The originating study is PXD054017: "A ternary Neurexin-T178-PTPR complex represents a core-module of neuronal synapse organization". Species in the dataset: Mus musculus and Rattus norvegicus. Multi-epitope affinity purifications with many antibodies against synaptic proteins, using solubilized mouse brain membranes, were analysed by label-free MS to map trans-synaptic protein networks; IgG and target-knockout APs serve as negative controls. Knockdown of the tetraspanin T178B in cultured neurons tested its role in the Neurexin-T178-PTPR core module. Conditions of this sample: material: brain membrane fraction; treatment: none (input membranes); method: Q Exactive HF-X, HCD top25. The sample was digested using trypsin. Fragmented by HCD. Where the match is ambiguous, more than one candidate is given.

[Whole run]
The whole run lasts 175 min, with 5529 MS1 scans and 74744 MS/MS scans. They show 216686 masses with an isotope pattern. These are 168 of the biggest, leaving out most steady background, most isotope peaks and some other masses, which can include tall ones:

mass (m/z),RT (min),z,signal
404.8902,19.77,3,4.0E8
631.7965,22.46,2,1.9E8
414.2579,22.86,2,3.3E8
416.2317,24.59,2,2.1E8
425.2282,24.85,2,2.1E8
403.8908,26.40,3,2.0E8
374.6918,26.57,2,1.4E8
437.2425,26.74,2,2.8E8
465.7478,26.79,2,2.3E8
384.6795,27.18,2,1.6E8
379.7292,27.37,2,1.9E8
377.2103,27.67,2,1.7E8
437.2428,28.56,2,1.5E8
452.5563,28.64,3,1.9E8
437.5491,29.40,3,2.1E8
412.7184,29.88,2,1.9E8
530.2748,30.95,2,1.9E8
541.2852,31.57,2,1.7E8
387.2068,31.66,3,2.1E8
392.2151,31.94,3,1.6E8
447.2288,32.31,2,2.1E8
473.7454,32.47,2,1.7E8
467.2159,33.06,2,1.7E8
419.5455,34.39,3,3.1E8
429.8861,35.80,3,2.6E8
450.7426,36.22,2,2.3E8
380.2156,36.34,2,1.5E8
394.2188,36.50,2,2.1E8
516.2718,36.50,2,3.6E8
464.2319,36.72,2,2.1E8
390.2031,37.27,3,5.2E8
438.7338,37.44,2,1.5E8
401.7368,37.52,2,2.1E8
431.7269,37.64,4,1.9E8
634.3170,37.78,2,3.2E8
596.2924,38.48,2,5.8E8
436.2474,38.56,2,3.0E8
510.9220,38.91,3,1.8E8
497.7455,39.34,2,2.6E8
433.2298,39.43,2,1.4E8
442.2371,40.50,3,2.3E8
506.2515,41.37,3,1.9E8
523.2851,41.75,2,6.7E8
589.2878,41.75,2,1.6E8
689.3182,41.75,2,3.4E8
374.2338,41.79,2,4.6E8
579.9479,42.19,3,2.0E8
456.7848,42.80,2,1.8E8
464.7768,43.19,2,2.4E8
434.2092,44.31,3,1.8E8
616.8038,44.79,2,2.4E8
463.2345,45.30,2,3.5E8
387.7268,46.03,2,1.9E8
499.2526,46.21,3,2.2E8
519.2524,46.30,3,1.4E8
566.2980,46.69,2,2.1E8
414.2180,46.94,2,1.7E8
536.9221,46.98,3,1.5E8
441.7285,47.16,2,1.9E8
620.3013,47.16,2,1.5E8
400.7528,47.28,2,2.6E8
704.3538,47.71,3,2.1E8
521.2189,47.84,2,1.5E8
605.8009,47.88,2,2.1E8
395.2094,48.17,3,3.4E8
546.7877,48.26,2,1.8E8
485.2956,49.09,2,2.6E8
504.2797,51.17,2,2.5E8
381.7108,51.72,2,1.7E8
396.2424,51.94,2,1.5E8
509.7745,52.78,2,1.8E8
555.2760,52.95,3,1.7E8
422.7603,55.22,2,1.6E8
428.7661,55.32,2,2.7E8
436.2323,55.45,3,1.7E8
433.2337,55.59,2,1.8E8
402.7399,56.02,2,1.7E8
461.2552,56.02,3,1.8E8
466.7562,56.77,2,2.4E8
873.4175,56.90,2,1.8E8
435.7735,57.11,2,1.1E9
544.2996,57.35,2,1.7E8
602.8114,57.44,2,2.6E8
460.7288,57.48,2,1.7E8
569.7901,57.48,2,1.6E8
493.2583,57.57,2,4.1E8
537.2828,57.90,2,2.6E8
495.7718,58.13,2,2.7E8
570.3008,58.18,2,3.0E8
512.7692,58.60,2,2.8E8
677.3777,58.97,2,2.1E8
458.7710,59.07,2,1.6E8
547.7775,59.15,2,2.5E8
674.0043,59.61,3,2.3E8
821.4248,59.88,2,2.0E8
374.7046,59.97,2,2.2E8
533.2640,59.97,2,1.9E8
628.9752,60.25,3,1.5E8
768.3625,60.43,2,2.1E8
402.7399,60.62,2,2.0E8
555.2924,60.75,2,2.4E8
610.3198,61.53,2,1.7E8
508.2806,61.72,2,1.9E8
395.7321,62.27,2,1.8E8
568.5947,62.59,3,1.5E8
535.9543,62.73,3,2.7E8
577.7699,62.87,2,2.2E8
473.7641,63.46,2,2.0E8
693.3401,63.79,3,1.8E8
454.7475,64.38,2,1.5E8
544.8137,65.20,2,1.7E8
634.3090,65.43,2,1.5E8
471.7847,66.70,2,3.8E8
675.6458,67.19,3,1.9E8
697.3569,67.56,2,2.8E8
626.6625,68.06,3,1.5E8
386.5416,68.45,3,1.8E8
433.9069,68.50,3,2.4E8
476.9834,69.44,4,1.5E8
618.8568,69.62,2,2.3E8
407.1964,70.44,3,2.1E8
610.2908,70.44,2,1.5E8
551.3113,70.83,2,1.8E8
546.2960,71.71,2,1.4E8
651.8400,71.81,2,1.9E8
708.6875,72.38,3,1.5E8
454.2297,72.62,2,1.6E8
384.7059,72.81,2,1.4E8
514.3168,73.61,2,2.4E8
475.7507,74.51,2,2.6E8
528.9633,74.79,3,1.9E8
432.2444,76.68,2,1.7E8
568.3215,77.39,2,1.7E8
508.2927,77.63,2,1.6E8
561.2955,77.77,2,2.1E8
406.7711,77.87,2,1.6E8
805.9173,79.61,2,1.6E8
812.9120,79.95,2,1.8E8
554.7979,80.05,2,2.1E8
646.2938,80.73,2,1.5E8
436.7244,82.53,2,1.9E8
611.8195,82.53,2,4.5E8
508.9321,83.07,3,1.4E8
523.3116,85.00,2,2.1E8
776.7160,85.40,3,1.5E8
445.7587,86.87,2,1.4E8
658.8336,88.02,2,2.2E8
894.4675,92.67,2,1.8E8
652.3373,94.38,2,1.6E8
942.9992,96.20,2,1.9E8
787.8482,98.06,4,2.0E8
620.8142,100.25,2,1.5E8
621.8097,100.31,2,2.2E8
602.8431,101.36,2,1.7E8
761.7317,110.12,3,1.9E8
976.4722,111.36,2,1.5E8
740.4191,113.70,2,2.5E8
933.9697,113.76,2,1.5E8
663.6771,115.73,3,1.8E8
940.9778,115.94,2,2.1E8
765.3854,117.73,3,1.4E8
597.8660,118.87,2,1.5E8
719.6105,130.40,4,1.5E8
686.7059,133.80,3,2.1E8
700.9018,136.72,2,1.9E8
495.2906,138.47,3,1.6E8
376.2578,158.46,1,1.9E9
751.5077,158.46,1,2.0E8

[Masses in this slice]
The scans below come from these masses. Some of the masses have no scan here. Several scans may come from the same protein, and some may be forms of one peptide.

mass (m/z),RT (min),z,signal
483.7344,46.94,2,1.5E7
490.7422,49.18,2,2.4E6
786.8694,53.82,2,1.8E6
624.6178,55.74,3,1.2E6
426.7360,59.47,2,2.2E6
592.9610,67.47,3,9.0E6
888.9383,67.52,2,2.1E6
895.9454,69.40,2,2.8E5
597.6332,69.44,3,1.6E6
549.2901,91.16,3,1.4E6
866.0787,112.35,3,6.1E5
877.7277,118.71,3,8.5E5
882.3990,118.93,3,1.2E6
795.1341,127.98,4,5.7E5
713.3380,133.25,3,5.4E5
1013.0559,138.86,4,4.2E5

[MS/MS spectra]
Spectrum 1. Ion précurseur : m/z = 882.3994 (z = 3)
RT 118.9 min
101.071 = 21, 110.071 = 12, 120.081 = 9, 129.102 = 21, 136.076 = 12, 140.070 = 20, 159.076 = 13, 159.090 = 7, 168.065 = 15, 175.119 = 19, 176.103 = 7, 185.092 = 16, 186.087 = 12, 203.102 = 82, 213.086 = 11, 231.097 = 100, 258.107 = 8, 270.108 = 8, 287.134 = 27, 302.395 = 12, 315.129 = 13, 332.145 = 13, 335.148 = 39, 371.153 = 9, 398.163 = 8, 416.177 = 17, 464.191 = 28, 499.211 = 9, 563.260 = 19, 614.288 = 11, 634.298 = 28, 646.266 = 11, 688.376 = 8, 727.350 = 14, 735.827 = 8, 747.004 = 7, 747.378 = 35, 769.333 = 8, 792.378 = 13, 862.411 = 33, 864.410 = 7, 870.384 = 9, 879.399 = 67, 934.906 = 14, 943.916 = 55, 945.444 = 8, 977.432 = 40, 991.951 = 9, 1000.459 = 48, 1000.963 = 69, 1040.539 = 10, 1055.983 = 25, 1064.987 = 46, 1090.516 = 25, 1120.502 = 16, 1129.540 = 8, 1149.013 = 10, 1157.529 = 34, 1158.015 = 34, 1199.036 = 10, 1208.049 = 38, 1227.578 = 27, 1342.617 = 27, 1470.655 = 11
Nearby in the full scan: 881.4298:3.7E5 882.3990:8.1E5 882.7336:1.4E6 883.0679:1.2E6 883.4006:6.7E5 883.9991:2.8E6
Peaks accounted for:
175.119  y1
335.148  y2
464.191  y3
563.260  y4
634.298  y5
747.378  y6
862.411  y7
977.432  y8
1090.516  y9
1227.578  y10
614.288  y10 2+
1342.617  y11
1470.655  y12
735.827  y12 2+
792.378  y13 2+
879.399  y14 2+
943.916  y15 2+
1000.459  y16 2+
1064.987  y17 2+
1157.529  y19 2+
1208.049  y20 2+
231.097  b2
332.145  b3
646.266  b6
934.906  y15-H2O 2+
991.951  y16-NH3 2+
1055.983  y17-H2O 2+
1120.502  y18-NH3 2+
1149.013  y19-NH3 2+
1199.036  y20-H2O 2+
213.086  b2-H2O
371.153  b4-H2O
499.211  b5-H2O
870.384  b8-H2O
769.333  b13-H2O 2+
203.102  a2
159.076  int TG
186.087  int GQ
258.107  int QE
287.134  int TGQ
315.129  int GQE
416.177  int ETGQ
101.071  Imm-Q
110.071  Imm-H
1000.963  y16 2+ M+1
1158.015  y19 2+ M+1
Plausible peptides: {"TETGQELEC[Propionamide]LQDHLDDLAVEC[Carbamidomethyl]R": "90%"}
Source protein: Golgi apparatus protein 1 (Glg1, Q61543)

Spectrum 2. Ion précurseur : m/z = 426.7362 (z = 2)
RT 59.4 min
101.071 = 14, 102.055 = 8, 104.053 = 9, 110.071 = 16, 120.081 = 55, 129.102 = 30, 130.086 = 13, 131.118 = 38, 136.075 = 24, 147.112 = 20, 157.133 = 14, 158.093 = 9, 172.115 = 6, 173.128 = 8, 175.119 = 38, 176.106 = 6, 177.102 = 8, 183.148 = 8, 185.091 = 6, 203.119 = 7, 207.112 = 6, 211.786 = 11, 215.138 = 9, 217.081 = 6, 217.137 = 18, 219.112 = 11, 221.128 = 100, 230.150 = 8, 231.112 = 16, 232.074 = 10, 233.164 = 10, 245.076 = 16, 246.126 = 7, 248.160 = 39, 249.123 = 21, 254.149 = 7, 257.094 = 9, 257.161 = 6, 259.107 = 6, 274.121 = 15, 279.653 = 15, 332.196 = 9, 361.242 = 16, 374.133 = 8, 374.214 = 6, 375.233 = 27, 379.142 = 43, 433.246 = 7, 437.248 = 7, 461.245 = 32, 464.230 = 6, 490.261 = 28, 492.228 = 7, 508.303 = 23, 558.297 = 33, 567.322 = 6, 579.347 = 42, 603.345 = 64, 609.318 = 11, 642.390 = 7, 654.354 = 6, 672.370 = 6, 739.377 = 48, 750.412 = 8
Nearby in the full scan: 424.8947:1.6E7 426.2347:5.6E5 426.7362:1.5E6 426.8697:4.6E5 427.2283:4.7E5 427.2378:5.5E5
Peaks accounted for:
147.112  y1
248.160  y2
361.242  y3
579.347  y5
739.377  y6
274.121  b2
492.228  b4
129.102  y1-H2O
130.086  y1-NH3
230.150  y2-H2O
246.126  a2
464.230  a4
332.196  int AFI
379.142  int C[Carbamidomethyl]AF
433.246  int AFIT
120.081  Imm-F
Plausible peptides: {"LC[Carbamidomethyl]AFITK": "95%", "LC[Carbamidomethyl]AFLTK": "5%"}
Source protein: Regulating synaptic membrane exocytosis protein 2 (Rims2, Q9EQZ7) (or a close relative)

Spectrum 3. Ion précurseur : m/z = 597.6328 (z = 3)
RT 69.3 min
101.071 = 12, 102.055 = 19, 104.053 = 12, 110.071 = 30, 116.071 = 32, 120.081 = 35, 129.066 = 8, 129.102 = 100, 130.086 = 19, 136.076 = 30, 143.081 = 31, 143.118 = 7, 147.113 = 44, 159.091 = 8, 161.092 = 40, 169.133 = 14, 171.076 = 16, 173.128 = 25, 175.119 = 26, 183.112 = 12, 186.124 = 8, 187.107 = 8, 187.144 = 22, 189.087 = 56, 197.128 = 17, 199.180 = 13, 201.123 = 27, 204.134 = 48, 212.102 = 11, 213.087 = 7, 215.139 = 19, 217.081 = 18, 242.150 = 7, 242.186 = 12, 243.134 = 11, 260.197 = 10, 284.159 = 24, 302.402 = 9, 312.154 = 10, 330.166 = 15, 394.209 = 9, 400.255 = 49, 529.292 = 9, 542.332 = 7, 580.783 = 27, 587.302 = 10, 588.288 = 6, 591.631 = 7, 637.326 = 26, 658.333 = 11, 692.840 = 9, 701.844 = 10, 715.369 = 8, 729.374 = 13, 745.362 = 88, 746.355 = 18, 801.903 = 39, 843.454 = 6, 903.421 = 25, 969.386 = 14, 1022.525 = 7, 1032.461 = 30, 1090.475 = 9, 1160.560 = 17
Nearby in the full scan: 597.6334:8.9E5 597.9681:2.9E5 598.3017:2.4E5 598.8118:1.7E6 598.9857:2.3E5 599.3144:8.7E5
Peaks accounted for:
147.113  y1
204.134  y2
400.255  y4
529.292  y5
658.333  y6
729.374  y7
903.421  y8
1032.461  y9
1160.560  y10
580.783  y10 2+
637.326  y11 2+
701.844  y12 2+
745.362  y13 2+
801.903  y14 2+
189.087  b2
129.102  y1-H2O
130.086  y1-NH3
186.124  y2-H2O
187.107  y2-NH3
692.840  y12-H2O 2+
171.076  b2-H2O
284.159  b3-H2O
161.092  a2
591.631  p-H2O 3+
169.133  int PV-CO
173.128  int IS-CO
183.112  int IS-H2O
187.144  int TI-CO
197.128  int PV
201.123  int IS
215.139  int TI
217.081  int SE
242.186  int IK
243.134  int EI
312.154  int ISE-H2O
330.166  int ISE
102.055  Imm-E
Plausible peptides: {"STISEIKEC[Propionamide]AEEPVGK": "90%"}
Source protein: Golgi apparatus protein 1 (Glg1, Q61543)

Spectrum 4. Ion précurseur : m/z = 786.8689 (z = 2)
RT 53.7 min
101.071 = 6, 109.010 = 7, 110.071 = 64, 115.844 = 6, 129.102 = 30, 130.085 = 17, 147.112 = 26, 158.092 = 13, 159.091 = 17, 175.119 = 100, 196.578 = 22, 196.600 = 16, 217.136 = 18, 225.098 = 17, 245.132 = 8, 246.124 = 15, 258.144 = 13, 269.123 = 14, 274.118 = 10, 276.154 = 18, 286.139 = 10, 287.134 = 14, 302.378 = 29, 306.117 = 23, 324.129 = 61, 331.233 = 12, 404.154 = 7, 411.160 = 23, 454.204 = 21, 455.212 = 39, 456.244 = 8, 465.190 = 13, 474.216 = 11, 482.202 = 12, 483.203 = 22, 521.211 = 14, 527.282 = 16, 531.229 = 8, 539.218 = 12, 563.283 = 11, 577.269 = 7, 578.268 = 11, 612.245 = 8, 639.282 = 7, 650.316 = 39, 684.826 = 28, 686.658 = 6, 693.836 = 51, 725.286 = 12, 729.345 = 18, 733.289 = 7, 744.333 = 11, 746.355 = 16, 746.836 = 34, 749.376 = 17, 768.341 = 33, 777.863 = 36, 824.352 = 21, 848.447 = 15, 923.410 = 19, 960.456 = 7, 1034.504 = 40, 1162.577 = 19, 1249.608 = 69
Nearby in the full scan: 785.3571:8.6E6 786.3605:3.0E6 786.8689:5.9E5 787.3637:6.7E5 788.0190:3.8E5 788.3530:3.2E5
Peaks accounted for:
147.112  y1
276.154  y2
563.283  y4
650.316  y5
749.376  y6
848.447  y7
1034.504  y9
1162.577  y10
1249.608  y11
693.836  y12 2+
729.345  y13 2+
324.129  b3
411.160  b4
539.218  b5
725.286  b7
824.352  b8
923.410  b9
129.102  y1-H2O
130.085  y1-NH3
258.144  y2-H2O
960.456  y8-NH3
684.826  y12-H2O 2+
306.117  b3-H2O
521.211  b5-H2O
777.863  p-H2O 2+
225.098  int HS
286.139  int GEV
101.071  Imm-Q
110.071  Imm-H
Plausible peptides: {"DAHSQGEVVSC[Propionamide]LEK": "75%", "other": "25%"}
Source protein: Golgi apparatus protein 1 (Glg1, Q61543), if the peptide is right

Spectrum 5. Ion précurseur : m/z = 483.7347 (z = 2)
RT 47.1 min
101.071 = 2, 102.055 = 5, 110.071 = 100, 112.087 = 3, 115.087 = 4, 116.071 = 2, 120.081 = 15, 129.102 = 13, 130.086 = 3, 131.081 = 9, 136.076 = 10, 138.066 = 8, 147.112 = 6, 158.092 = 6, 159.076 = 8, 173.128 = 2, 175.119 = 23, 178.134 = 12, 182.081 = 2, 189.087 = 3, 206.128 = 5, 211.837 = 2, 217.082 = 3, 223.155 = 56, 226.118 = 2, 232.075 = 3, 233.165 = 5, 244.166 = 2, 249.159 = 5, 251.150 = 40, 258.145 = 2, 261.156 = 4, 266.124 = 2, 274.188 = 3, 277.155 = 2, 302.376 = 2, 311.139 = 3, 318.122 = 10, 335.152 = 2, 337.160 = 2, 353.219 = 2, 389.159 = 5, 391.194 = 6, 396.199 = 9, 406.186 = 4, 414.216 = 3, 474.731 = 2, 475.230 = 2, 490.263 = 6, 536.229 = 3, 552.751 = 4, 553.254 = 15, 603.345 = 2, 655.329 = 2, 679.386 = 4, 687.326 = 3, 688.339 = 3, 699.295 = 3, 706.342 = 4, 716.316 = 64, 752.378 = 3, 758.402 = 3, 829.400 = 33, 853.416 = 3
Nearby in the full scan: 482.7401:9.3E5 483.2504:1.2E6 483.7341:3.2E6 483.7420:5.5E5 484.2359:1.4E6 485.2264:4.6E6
Peaks accounted for:
175.119  y1
335.152  y2
406.186  y3
553.254  y4
716.316  y5
829.400  y6
251.150  b2
414.216  b3
158.092  y1-NH3
318.122  y2-NH3
389.159  y3-NH3
536.229  y4-NH3
699.295  y5-NH3
396.199  b3-H2O
223.155  a2
474.731  p-H2O 2+
232.075  int AC[Carbamidomethyl]
249.159  int LY-CO
277.155  int LY
311.139  int YF
110.071  Imm-H
112.087  Imm-R-NH3
120.081  Imm-F
136.076  Imm-Y
475.230  p-H2O 2+ M+1
Plausible peptides: {"HLYFAC[Carbamidomethyl]R": "99%"}
Source protein: Golgi apparatus protein 1 (Glg1, Q61543)

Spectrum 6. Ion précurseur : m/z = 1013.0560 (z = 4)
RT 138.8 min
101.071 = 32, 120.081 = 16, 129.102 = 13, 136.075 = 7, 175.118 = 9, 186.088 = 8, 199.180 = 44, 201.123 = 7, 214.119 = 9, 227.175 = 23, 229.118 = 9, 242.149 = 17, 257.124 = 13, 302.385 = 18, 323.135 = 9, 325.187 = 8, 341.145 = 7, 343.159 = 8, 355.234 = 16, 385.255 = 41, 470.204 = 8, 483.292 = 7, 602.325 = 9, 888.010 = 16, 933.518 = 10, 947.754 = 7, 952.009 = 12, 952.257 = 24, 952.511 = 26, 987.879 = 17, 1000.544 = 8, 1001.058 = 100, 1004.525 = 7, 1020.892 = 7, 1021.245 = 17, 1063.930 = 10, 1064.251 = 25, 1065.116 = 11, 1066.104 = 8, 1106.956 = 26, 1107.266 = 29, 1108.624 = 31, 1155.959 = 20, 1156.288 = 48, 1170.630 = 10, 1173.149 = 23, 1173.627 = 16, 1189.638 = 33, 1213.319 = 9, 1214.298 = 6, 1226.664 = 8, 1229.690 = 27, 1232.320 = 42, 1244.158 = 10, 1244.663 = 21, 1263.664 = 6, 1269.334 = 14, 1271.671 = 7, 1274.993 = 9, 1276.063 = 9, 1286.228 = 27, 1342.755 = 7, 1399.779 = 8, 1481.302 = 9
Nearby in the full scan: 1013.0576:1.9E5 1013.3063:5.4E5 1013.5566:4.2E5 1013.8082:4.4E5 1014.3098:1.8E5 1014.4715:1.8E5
Peaks accounted for:
175.118  y1
385.255  y3
888.010  y16 2+
952.511  y17 2+
1001.058  y18 2+
1065.116  y19 2+
1108.624  y20 2+
1173.149  y21 2+
1229.690  y22 2+
1286.228  y23 2+
1342.755  y24 2+
1399.779  y25 2+
933.518  y25 3+
1481.302  y26 2+
987.879  y26 3+
1020.892  y27 3+
1063.930  y28 3+
1106.956  y29 3+
1155.959  y30 3+
1189.638  y31 3+
1213.319  y32 3+
1232.320  y33 3+
1274.993  y34 3+
227.175  b2
355.234  b3
483.292  b5
199.180  a2
186.088  int QG
201.123  int EV-CO
229.118  int EV
242.149  int LQ
257.124  int QGA
325.187  int PQV
101.071  Imm-Q
120.081  Imm-F
136.075  Imm-Y
1064.251  y28 3+ M+1
1156.288  y30 3+ M+1
Plausible peptides: {"LLQGATFEEVYNIILESKPEPQVELVVSRPIGDIPR": "99%"}
Source protein: Regulating synaptic membrane exocytosis protein 2 (Rims2, Q9EQZ7)

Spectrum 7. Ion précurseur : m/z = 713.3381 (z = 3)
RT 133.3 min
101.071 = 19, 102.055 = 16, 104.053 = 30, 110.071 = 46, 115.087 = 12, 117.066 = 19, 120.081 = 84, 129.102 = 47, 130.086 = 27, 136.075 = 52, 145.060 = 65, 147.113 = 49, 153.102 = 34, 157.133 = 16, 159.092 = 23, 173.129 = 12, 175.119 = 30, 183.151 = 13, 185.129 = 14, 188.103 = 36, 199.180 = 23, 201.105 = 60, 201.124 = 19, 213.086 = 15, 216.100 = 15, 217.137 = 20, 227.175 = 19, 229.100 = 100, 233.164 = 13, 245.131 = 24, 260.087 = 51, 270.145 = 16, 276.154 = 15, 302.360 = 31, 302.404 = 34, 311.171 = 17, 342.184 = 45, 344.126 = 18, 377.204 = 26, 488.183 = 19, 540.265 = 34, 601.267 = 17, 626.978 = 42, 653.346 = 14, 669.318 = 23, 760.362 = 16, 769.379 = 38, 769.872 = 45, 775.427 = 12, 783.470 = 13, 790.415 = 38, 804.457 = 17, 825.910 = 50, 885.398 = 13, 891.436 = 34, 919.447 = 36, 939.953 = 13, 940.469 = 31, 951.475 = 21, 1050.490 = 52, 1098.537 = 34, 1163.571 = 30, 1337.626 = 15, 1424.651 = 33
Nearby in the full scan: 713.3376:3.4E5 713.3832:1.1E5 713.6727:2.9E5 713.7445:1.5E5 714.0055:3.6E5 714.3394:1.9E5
Peaks accounted for:
147.113  y1
276.154  y2
377.204  y3
540.265  y4
653.346  y5
790.415  y6
919.447  y7
1050.490  y8
1163.571  y9
1337.626  y10
669.318  y10 2+
1424.651  y11
769.379  y12 2+
825.910  y13 2+
891.436  y14 2+
939.953  y15 2+
626.978  y15 3+
145.060  b2
260.087  b3
488.183  b5
601.267  b6
129.102  y1-H2O
130.086  y1-NH3
760.362  y12-H2O 2+
117.066  a2
173.129  int LS-CO
199.180  int IL-CO
201.105  int PM-CO
201.124  int LS
213.086  int DP
217.137  int MI-CO
227.175  int IL
229.100  int PM
245.131  int MI
342.184  int PMI
344.126  int DPM
102.055  Imm-E
104.053  Imm-M
110.071  Imm-H
136.075  Imm-Y
769.872  y12 2+ M+1
Plausible peptides: {"SGDPMILSC[Propionamide]LMEHLYTEK": "90%"}
Source protein: Golgi apparatus protein 1 (Glg1, Q61543)

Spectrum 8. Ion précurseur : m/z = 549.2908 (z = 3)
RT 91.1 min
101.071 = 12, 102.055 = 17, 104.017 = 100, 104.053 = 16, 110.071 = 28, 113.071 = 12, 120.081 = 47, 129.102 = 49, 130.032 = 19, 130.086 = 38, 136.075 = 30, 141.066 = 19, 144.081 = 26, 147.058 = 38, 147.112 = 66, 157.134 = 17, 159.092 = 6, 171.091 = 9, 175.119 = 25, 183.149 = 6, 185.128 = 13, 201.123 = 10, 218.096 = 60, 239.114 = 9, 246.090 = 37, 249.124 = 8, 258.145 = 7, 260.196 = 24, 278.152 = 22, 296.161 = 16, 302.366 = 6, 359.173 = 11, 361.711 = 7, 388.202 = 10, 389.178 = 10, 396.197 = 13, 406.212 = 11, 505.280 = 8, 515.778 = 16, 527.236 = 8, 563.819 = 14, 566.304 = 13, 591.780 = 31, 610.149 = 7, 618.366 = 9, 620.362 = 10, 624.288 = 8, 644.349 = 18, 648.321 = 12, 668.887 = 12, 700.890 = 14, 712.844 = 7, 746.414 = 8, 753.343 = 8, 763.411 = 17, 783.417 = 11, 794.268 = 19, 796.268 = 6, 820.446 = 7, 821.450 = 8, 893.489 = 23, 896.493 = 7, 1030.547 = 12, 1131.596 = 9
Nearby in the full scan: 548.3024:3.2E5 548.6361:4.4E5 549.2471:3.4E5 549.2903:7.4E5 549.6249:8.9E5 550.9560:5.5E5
Peaks accounted for:
147.112  y1
278.152  y2
406.212  y3
505.280  y4
618.366  y5
746.414  y6
893.489  y7
1030.547  y8
515.778  y8 2+
1131.596  y9
566.304  y9 2+
644.349  y11 2+
700.890  y12 2+
246.090  b2
359.173  b3
129.102  y1-H2O
130.086  y1-NH3
388.202  y3-H2O
147.058  a1
218.096  a2
157.134  int AI-CO
185.128  int AI
201.123  int VT
239.114  int TH
258.145  int GVT
101.071  Imm-Q
104.053  Imm-M
110.071  Imm-H
120.081  Imm-F
Plausible peptides: {"C[Propionamide]AIGVTHFQLVQMK": "75%", "other": "25%"}
Source protein: Golgi apparatus protein 1 (Glg1, Q61543), if the peptide is right

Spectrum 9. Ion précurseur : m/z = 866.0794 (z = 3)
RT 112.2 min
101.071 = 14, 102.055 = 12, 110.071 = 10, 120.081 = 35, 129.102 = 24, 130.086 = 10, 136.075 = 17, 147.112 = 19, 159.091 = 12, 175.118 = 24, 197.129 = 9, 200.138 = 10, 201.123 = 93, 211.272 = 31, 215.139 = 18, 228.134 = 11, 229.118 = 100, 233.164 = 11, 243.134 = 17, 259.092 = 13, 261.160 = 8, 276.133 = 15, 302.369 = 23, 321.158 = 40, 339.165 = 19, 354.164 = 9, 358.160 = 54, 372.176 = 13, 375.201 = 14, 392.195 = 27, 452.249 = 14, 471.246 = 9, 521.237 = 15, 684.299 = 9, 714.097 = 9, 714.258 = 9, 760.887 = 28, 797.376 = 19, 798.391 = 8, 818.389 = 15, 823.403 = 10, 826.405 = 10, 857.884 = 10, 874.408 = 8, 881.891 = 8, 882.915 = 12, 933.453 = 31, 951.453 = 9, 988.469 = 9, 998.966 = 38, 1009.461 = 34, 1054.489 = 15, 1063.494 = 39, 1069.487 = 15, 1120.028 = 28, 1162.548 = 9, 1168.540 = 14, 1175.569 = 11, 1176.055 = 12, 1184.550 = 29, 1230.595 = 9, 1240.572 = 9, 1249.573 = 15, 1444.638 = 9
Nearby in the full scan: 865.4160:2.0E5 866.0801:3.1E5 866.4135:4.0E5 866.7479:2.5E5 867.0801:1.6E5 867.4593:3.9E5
Peaks accounted for:
147.112  y1
321.158  y2
392.195  y3
521.237  y4
684.299  y5
797.376  y6
1009.461  y8
760.887  y12 2+
882.915  y14 2+
933.453  y15 2+
998.966  y16 2+
1063.494  y17 2+
1120.028  y18 2+
1184.550  y19 2+
229.118  b2
358.160  b3
471.246  b4
129.102  y1-H2O
130.086  y1-NH3
874.408  y14-NH3 2+
1054.489  y17-H2O 2+
1240.572  y20-NH3 2+
201.123  a2
215.139  int EL-CO
243.134  int EL
259.092  int EE
354.164  int EEL-H2O
372.176  int EEL
102.055  Imm-E
136.075  Imm-Y
798.391  y6 M+1
Plausible peptides: {"VEELEMTEDIRLEPDLYEAC[Propionamide]K": "90%"}
Source protein: Golgi apparatus protein 1 (Glg1, Q61543)

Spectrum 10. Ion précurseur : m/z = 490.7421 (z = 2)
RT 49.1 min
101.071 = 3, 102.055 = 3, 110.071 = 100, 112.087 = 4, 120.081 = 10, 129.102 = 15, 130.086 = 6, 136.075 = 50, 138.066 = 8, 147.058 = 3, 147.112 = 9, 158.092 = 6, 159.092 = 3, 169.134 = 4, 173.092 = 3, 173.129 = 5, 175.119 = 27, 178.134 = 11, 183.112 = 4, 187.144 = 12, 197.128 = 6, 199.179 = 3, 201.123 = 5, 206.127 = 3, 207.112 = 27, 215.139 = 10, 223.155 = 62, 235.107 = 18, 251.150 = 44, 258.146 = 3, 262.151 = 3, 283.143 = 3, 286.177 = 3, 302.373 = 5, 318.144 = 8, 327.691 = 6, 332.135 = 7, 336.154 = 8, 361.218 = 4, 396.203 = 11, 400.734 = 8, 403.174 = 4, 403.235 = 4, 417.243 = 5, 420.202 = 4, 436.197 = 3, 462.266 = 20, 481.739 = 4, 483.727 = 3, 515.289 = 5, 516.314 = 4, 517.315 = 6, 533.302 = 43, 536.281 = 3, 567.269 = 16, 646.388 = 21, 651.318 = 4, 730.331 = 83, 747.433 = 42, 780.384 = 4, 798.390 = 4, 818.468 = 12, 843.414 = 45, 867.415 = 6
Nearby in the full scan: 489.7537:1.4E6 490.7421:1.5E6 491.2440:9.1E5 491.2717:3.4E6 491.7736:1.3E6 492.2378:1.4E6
Against scan 5, the neutral mass is about 14.01 Da heavier. Shared peaks include scan 5's b2 and y1. Moved by the same mass: scan 5's y3 to 420.202, y4 to 567.269, y5 to 730.331, y6 to 843.414.
Peaks accounted for:
175.119  y1
420.202  y3
567.269  y4
730.331  y5
843.414  y6
251.150  b2
158.092  y1-NH3
332.135  y2-NH3
403.174  y3-NH3
396.203  b3-H2O
223.155  a2
481.739  p-H2O 2+
110.071  Imm-H
112.087  Imm-R-NH3
120.081  Imm-F
136.075  Imm-Y
Plausible peptides: {"HLYFAC[Propionamide]R": "75%", "other": "25%"}
Source protein: Golgi apparatus protein 1 (Glg1, Q61543), if the peptide is right

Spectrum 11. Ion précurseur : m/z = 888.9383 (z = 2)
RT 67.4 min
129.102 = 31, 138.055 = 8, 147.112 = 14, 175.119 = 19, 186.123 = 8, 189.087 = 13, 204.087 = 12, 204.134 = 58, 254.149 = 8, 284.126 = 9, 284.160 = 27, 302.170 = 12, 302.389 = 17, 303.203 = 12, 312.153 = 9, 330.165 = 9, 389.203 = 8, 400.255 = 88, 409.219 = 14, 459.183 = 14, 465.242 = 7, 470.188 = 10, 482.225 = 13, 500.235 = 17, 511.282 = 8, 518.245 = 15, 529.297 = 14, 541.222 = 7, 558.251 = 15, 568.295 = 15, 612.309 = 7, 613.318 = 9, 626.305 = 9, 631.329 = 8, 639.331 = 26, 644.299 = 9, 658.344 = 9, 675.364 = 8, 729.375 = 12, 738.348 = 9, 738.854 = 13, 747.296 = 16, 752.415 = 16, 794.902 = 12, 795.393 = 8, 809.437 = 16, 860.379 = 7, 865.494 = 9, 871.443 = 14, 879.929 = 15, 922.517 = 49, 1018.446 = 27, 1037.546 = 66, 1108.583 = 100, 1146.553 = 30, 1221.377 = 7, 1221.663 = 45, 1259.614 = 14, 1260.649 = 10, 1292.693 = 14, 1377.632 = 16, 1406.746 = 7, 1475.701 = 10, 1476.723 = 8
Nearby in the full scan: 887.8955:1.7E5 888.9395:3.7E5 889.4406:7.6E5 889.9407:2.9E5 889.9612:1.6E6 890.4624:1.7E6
Relative to scan 3, this peptide measures about 14.01 Da lighter. The peaks in common include scan 3's b2, y1, y2, y4, y5, y6 and y7. Moved by the same mass, divided by the ion's charge: that scan's y9 to 1018.446, y10 to 1146.553, y13 2+ to 738.348, y14 2+ to 794.902.
Peaks accounted for:
147.112  y1
204.134  y2
303.203  y3
400.255  y4
529.297  y5
658.344  y6
729.375  y7
1018.446  y9
1146.553  y10
1259.614  y11
1475.701  y13
738.348  y13 2+
794.902  y14 2+
189.087  b2
302.170  b3
389.203  b4
518.245  b5
631.329  b6
1377.632  b12
129.102  y1-H2O
186.123  y2-H2O
511.282  y5-H2O
284.160  b3-H2O
500.235  b5-H2O
613.318  b6-H2O
871.443  b8-NH3
879.929  p-H2O 2+
254.149  int PVG
312.153  int ISE-H2O
330.165  int ISE
738.854  y13 2+ M+1
795.393  y14 2+ M+1
1476.723  y13 M+1
Plausible peptides: {"STISEIKEC[Carbamidomethyl]AEEPVGK": "99%"}
Source protein: Golgi apparatus protein 1 (Glg1, Q61543)

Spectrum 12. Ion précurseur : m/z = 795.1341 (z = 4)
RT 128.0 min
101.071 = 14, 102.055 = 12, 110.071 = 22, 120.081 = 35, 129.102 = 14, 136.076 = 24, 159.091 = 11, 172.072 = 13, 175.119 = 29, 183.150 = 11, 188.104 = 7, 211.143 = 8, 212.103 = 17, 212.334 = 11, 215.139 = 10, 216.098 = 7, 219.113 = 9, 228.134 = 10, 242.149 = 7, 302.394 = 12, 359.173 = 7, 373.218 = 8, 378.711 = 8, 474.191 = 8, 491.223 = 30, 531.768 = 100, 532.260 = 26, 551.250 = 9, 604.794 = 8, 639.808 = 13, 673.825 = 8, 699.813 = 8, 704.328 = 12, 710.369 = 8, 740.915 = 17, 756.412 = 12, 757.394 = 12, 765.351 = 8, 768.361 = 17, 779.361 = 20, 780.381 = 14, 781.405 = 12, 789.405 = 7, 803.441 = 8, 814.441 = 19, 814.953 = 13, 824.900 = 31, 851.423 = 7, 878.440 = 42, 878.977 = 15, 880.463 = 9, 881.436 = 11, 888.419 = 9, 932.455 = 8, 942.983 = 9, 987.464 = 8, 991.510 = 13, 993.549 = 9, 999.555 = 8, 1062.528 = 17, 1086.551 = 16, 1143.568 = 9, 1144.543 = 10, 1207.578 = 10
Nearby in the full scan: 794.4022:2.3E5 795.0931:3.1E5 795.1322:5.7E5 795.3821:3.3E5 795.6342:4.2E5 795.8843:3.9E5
Peaks accounted for:
175.119  y1
1062.528  y9
531.768  y9 2+
639.808  y11 2+
704.328  y12 2+
768.361  y13 2+
824.900  y14 2+
881.436  y15 2+
172.072  b2
1143.568  y20-NH3 2+
101.071  Imm-Q
102.055  Imm-E
136.076  Imm-Y
Plausible peptides: {"GNLGMNC[Carbamidomethyl]QQALQTLIQETDPGADYRIDR": "90%"}
Source protein: Golgi apparatus protein 1 (Glg1, Q61543)

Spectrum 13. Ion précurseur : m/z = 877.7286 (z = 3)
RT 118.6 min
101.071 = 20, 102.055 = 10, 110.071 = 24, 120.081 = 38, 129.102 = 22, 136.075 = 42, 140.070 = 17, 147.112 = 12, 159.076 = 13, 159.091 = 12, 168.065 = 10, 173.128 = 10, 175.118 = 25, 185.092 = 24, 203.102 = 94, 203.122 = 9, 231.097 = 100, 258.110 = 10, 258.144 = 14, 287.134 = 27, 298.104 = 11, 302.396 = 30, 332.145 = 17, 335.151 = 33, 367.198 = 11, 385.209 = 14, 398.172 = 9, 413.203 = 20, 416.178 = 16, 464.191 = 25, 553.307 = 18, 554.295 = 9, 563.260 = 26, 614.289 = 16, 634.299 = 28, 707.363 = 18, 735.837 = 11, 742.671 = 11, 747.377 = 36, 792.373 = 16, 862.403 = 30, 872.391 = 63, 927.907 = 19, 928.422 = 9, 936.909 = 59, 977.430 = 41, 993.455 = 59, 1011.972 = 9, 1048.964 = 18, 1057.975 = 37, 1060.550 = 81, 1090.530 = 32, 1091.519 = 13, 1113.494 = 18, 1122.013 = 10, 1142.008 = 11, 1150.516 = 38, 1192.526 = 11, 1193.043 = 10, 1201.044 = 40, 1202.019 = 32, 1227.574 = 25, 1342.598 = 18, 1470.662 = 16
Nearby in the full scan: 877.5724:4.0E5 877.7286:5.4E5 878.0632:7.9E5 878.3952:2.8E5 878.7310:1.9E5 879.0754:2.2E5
Against scan 1, this peptide measures about 14.01 Da lighter. Shared peaks include scan 1's y8, y9, y10, y10 2+, y11, y12, y12 2+ and y13 2+. Moved by the same mass, divided by the ion's charge: scan 1's y14 2+ to 872.391, y15 2+ to 936.909, y16 2+ to 993.455, y17 2+ to 1057.975, y19 2+ to 1150.516.
Peaks accounted for:
175.118  y1
335.151  y2
464.191  y3
563.260  y4
634.299  y5
747.377  y6
862.403  y7
977.430  y8
1090.530  y9
1227.574  y10
614.289  y10 2+
1342.598  y11
1470.662  y12
735.837  y12 2+
792.373  y13 2+
872.391  y14 2+
936.909  y15 2+
993.455  y16 2+
1057.975  y17 2+
1122.013  y18 2+
1150.516  y19 2+
1201.044  y20 2+
231.097  b2
332.145  b3
927.907  y15-H2O 2+
1048.964  y17-H2O 2+
1113.494  y18-NH3 2+
1142.008  y19-NH3 2+
1192.526  y20-NH3 2+
203.102  a2
159.076  int TG
258.110  int QE
287.134  int TGQ
416.178  int ETGQ
101.071  Imm-Q
102.055  Imm-E
110.071  Imm-H
928.422  y15-H2O 2+ M+1
1091.519  y9 M+1
1193.043  y20-NH3 2+ M+1
Plausible peptides: {"TETGQELEC[Carbamidomethyl]LQDHLDDLAVEC[Carbamidomethyl]R": "99%"}
Source protein: Golgi apparatus protein 1 (Glg1, Q61543)

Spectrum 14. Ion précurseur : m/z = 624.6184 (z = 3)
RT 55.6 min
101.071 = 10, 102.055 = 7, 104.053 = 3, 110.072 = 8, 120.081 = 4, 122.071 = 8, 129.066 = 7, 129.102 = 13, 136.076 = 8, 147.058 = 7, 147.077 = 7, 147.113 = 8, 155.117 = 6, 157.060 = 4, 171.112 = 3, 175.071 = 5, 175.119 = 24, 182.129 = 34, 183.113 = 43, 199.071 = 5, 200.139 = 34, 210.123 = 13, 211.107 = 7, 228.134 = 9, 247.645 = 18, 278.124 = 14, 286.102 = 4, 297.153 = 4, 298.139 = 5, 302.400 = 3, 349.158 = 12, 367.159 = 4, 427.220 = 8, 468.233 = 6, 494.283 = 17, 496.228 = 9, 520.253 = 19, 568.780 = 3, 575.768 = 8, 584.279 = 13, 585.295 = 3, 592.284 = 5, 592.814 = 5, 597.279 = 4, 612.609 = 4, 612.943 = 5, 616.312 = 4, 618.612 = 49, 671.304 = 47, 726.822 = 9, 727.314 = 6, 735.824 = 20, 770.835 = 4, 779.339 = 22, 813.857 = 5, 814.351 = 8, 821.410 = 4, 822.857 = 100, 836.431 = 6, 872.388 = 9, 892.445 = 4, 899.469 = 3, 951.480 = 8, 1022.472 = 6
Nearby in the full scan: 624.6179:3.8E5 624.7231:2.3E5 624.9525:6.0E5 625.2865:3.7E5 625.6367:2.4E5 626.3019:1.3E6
Peaks accounted for:
175.119  y1
494.283  y3
247.645  y3 2+
427.220  y6 2+
520.253  y8 2+
584.279  y9 2+
671.304  y10 2+
735.824  y11 2+
779.339  y12 2+
822.857  y13 2+
872.388  y14 2+
228.134  b2
592.284  y4-NH3
1022.472  y8-NH3
575.768  y9-NH3 2+
726.822  y11-H2O 2+
727.314  y11-NH3 2+
813.857  y13-H2O 2+
814.351  y13-NH3 2+
210.123  b2-H2O
211.107  b2-NH3
297.153  b3-H2O
298.139  b3-NH3
101.071  a1
200.139  a2
618.612  p-H2O 3+
147.077  int SS-CO
157.060  int SS-H2O
175.071  int SS
102.055  Imm-E
104.053  Imm-M
136.076  Imm-Y
Plausible peptides: {"QVSSEC[Propionamide]QGEMLDYRR": "90%"}
Source protein: Golgi apparatus protein 1 (Glg1, Q61543)

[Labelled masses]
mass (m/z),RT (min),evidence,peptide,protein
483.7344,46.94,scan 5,HLYFAC[Carbamidomethyl]R,Glg1
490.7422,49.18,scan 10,HLYFAC[Propionamide]R (uncertain),"Glg1, if the peptide is right"
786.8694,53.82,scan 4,DAHSQGEVVSC[Propionamide]LEK (uncertain),"Glg1, if the peptide is right"
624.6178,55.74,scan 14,QVSSEC[Propionamide]QGEMLDYRR,Glg1
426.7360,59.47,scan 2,LC[Carbamidomethyl]AFITK,Rims2 (or a close relative)
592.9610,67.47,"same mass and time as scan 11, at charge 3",STISEIKEC[Carbamidomethyl]AEEPVGK,Glg1
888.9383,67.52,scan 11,STISEIKEC[Carbamidomethyl]AEEPVGK,Glg1
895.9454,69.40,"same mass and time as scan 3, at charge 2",STISEIKEC[Propionamide]AEEPVGK,Glg1
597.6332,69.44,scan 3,STISEIKEC[Propionamide]AEEPVGK,Glg1
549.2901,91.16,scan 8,C[Propionamide]AIGVTHFQLVQMK (uncertain),"Glg1, if the peptide is right"
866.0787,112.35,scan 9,VEELEMTEDIRLEPDLYEAC[Propionamide]K,Glg1
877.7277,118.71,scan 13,TETGQELEC[Carbamidomethyl]LQDHLDDLAVEC[Carbamidomethyl]R,Glg1
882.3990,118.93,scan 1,TETGQELEC[Propionamide]LQDHLDDLAVEC[Carbamidomethyl]R,Glg1
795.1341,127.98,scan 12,GNLGMNC[Carbamidomethyl]QQALQTLIQETDPGADYRIDR,Glg1
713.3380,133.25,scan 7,SGDPMILSC[Propionamide]LMEHLYTEK,Glg1
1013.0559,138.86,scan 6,LLQGATFEEVYNIILESKPEPQVELVVSRPIGDIPR,Rims2

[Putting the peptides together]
- Scans 1, 3, 5, 7, 9, 11, 12, 13 and 14: 7 peptides of Golgi apparatus protein 1 (Glg1, Q61543). These scans cover residues 178-193, 307-313, 410-424, 470-497, 516-533, 647-668 and 803-823 of its 1175 residues. Scans 4, 8 and 10 may belong here too.
- Scans 2 and 6: 2 peptides of Regulating synaptic membrane exocytosis protein 2 (Rims2, Q9EQZ7). These scans cover residues 703-709 and 735-770 of its 1530 residues. 1 of the peptides could also come from a close relative.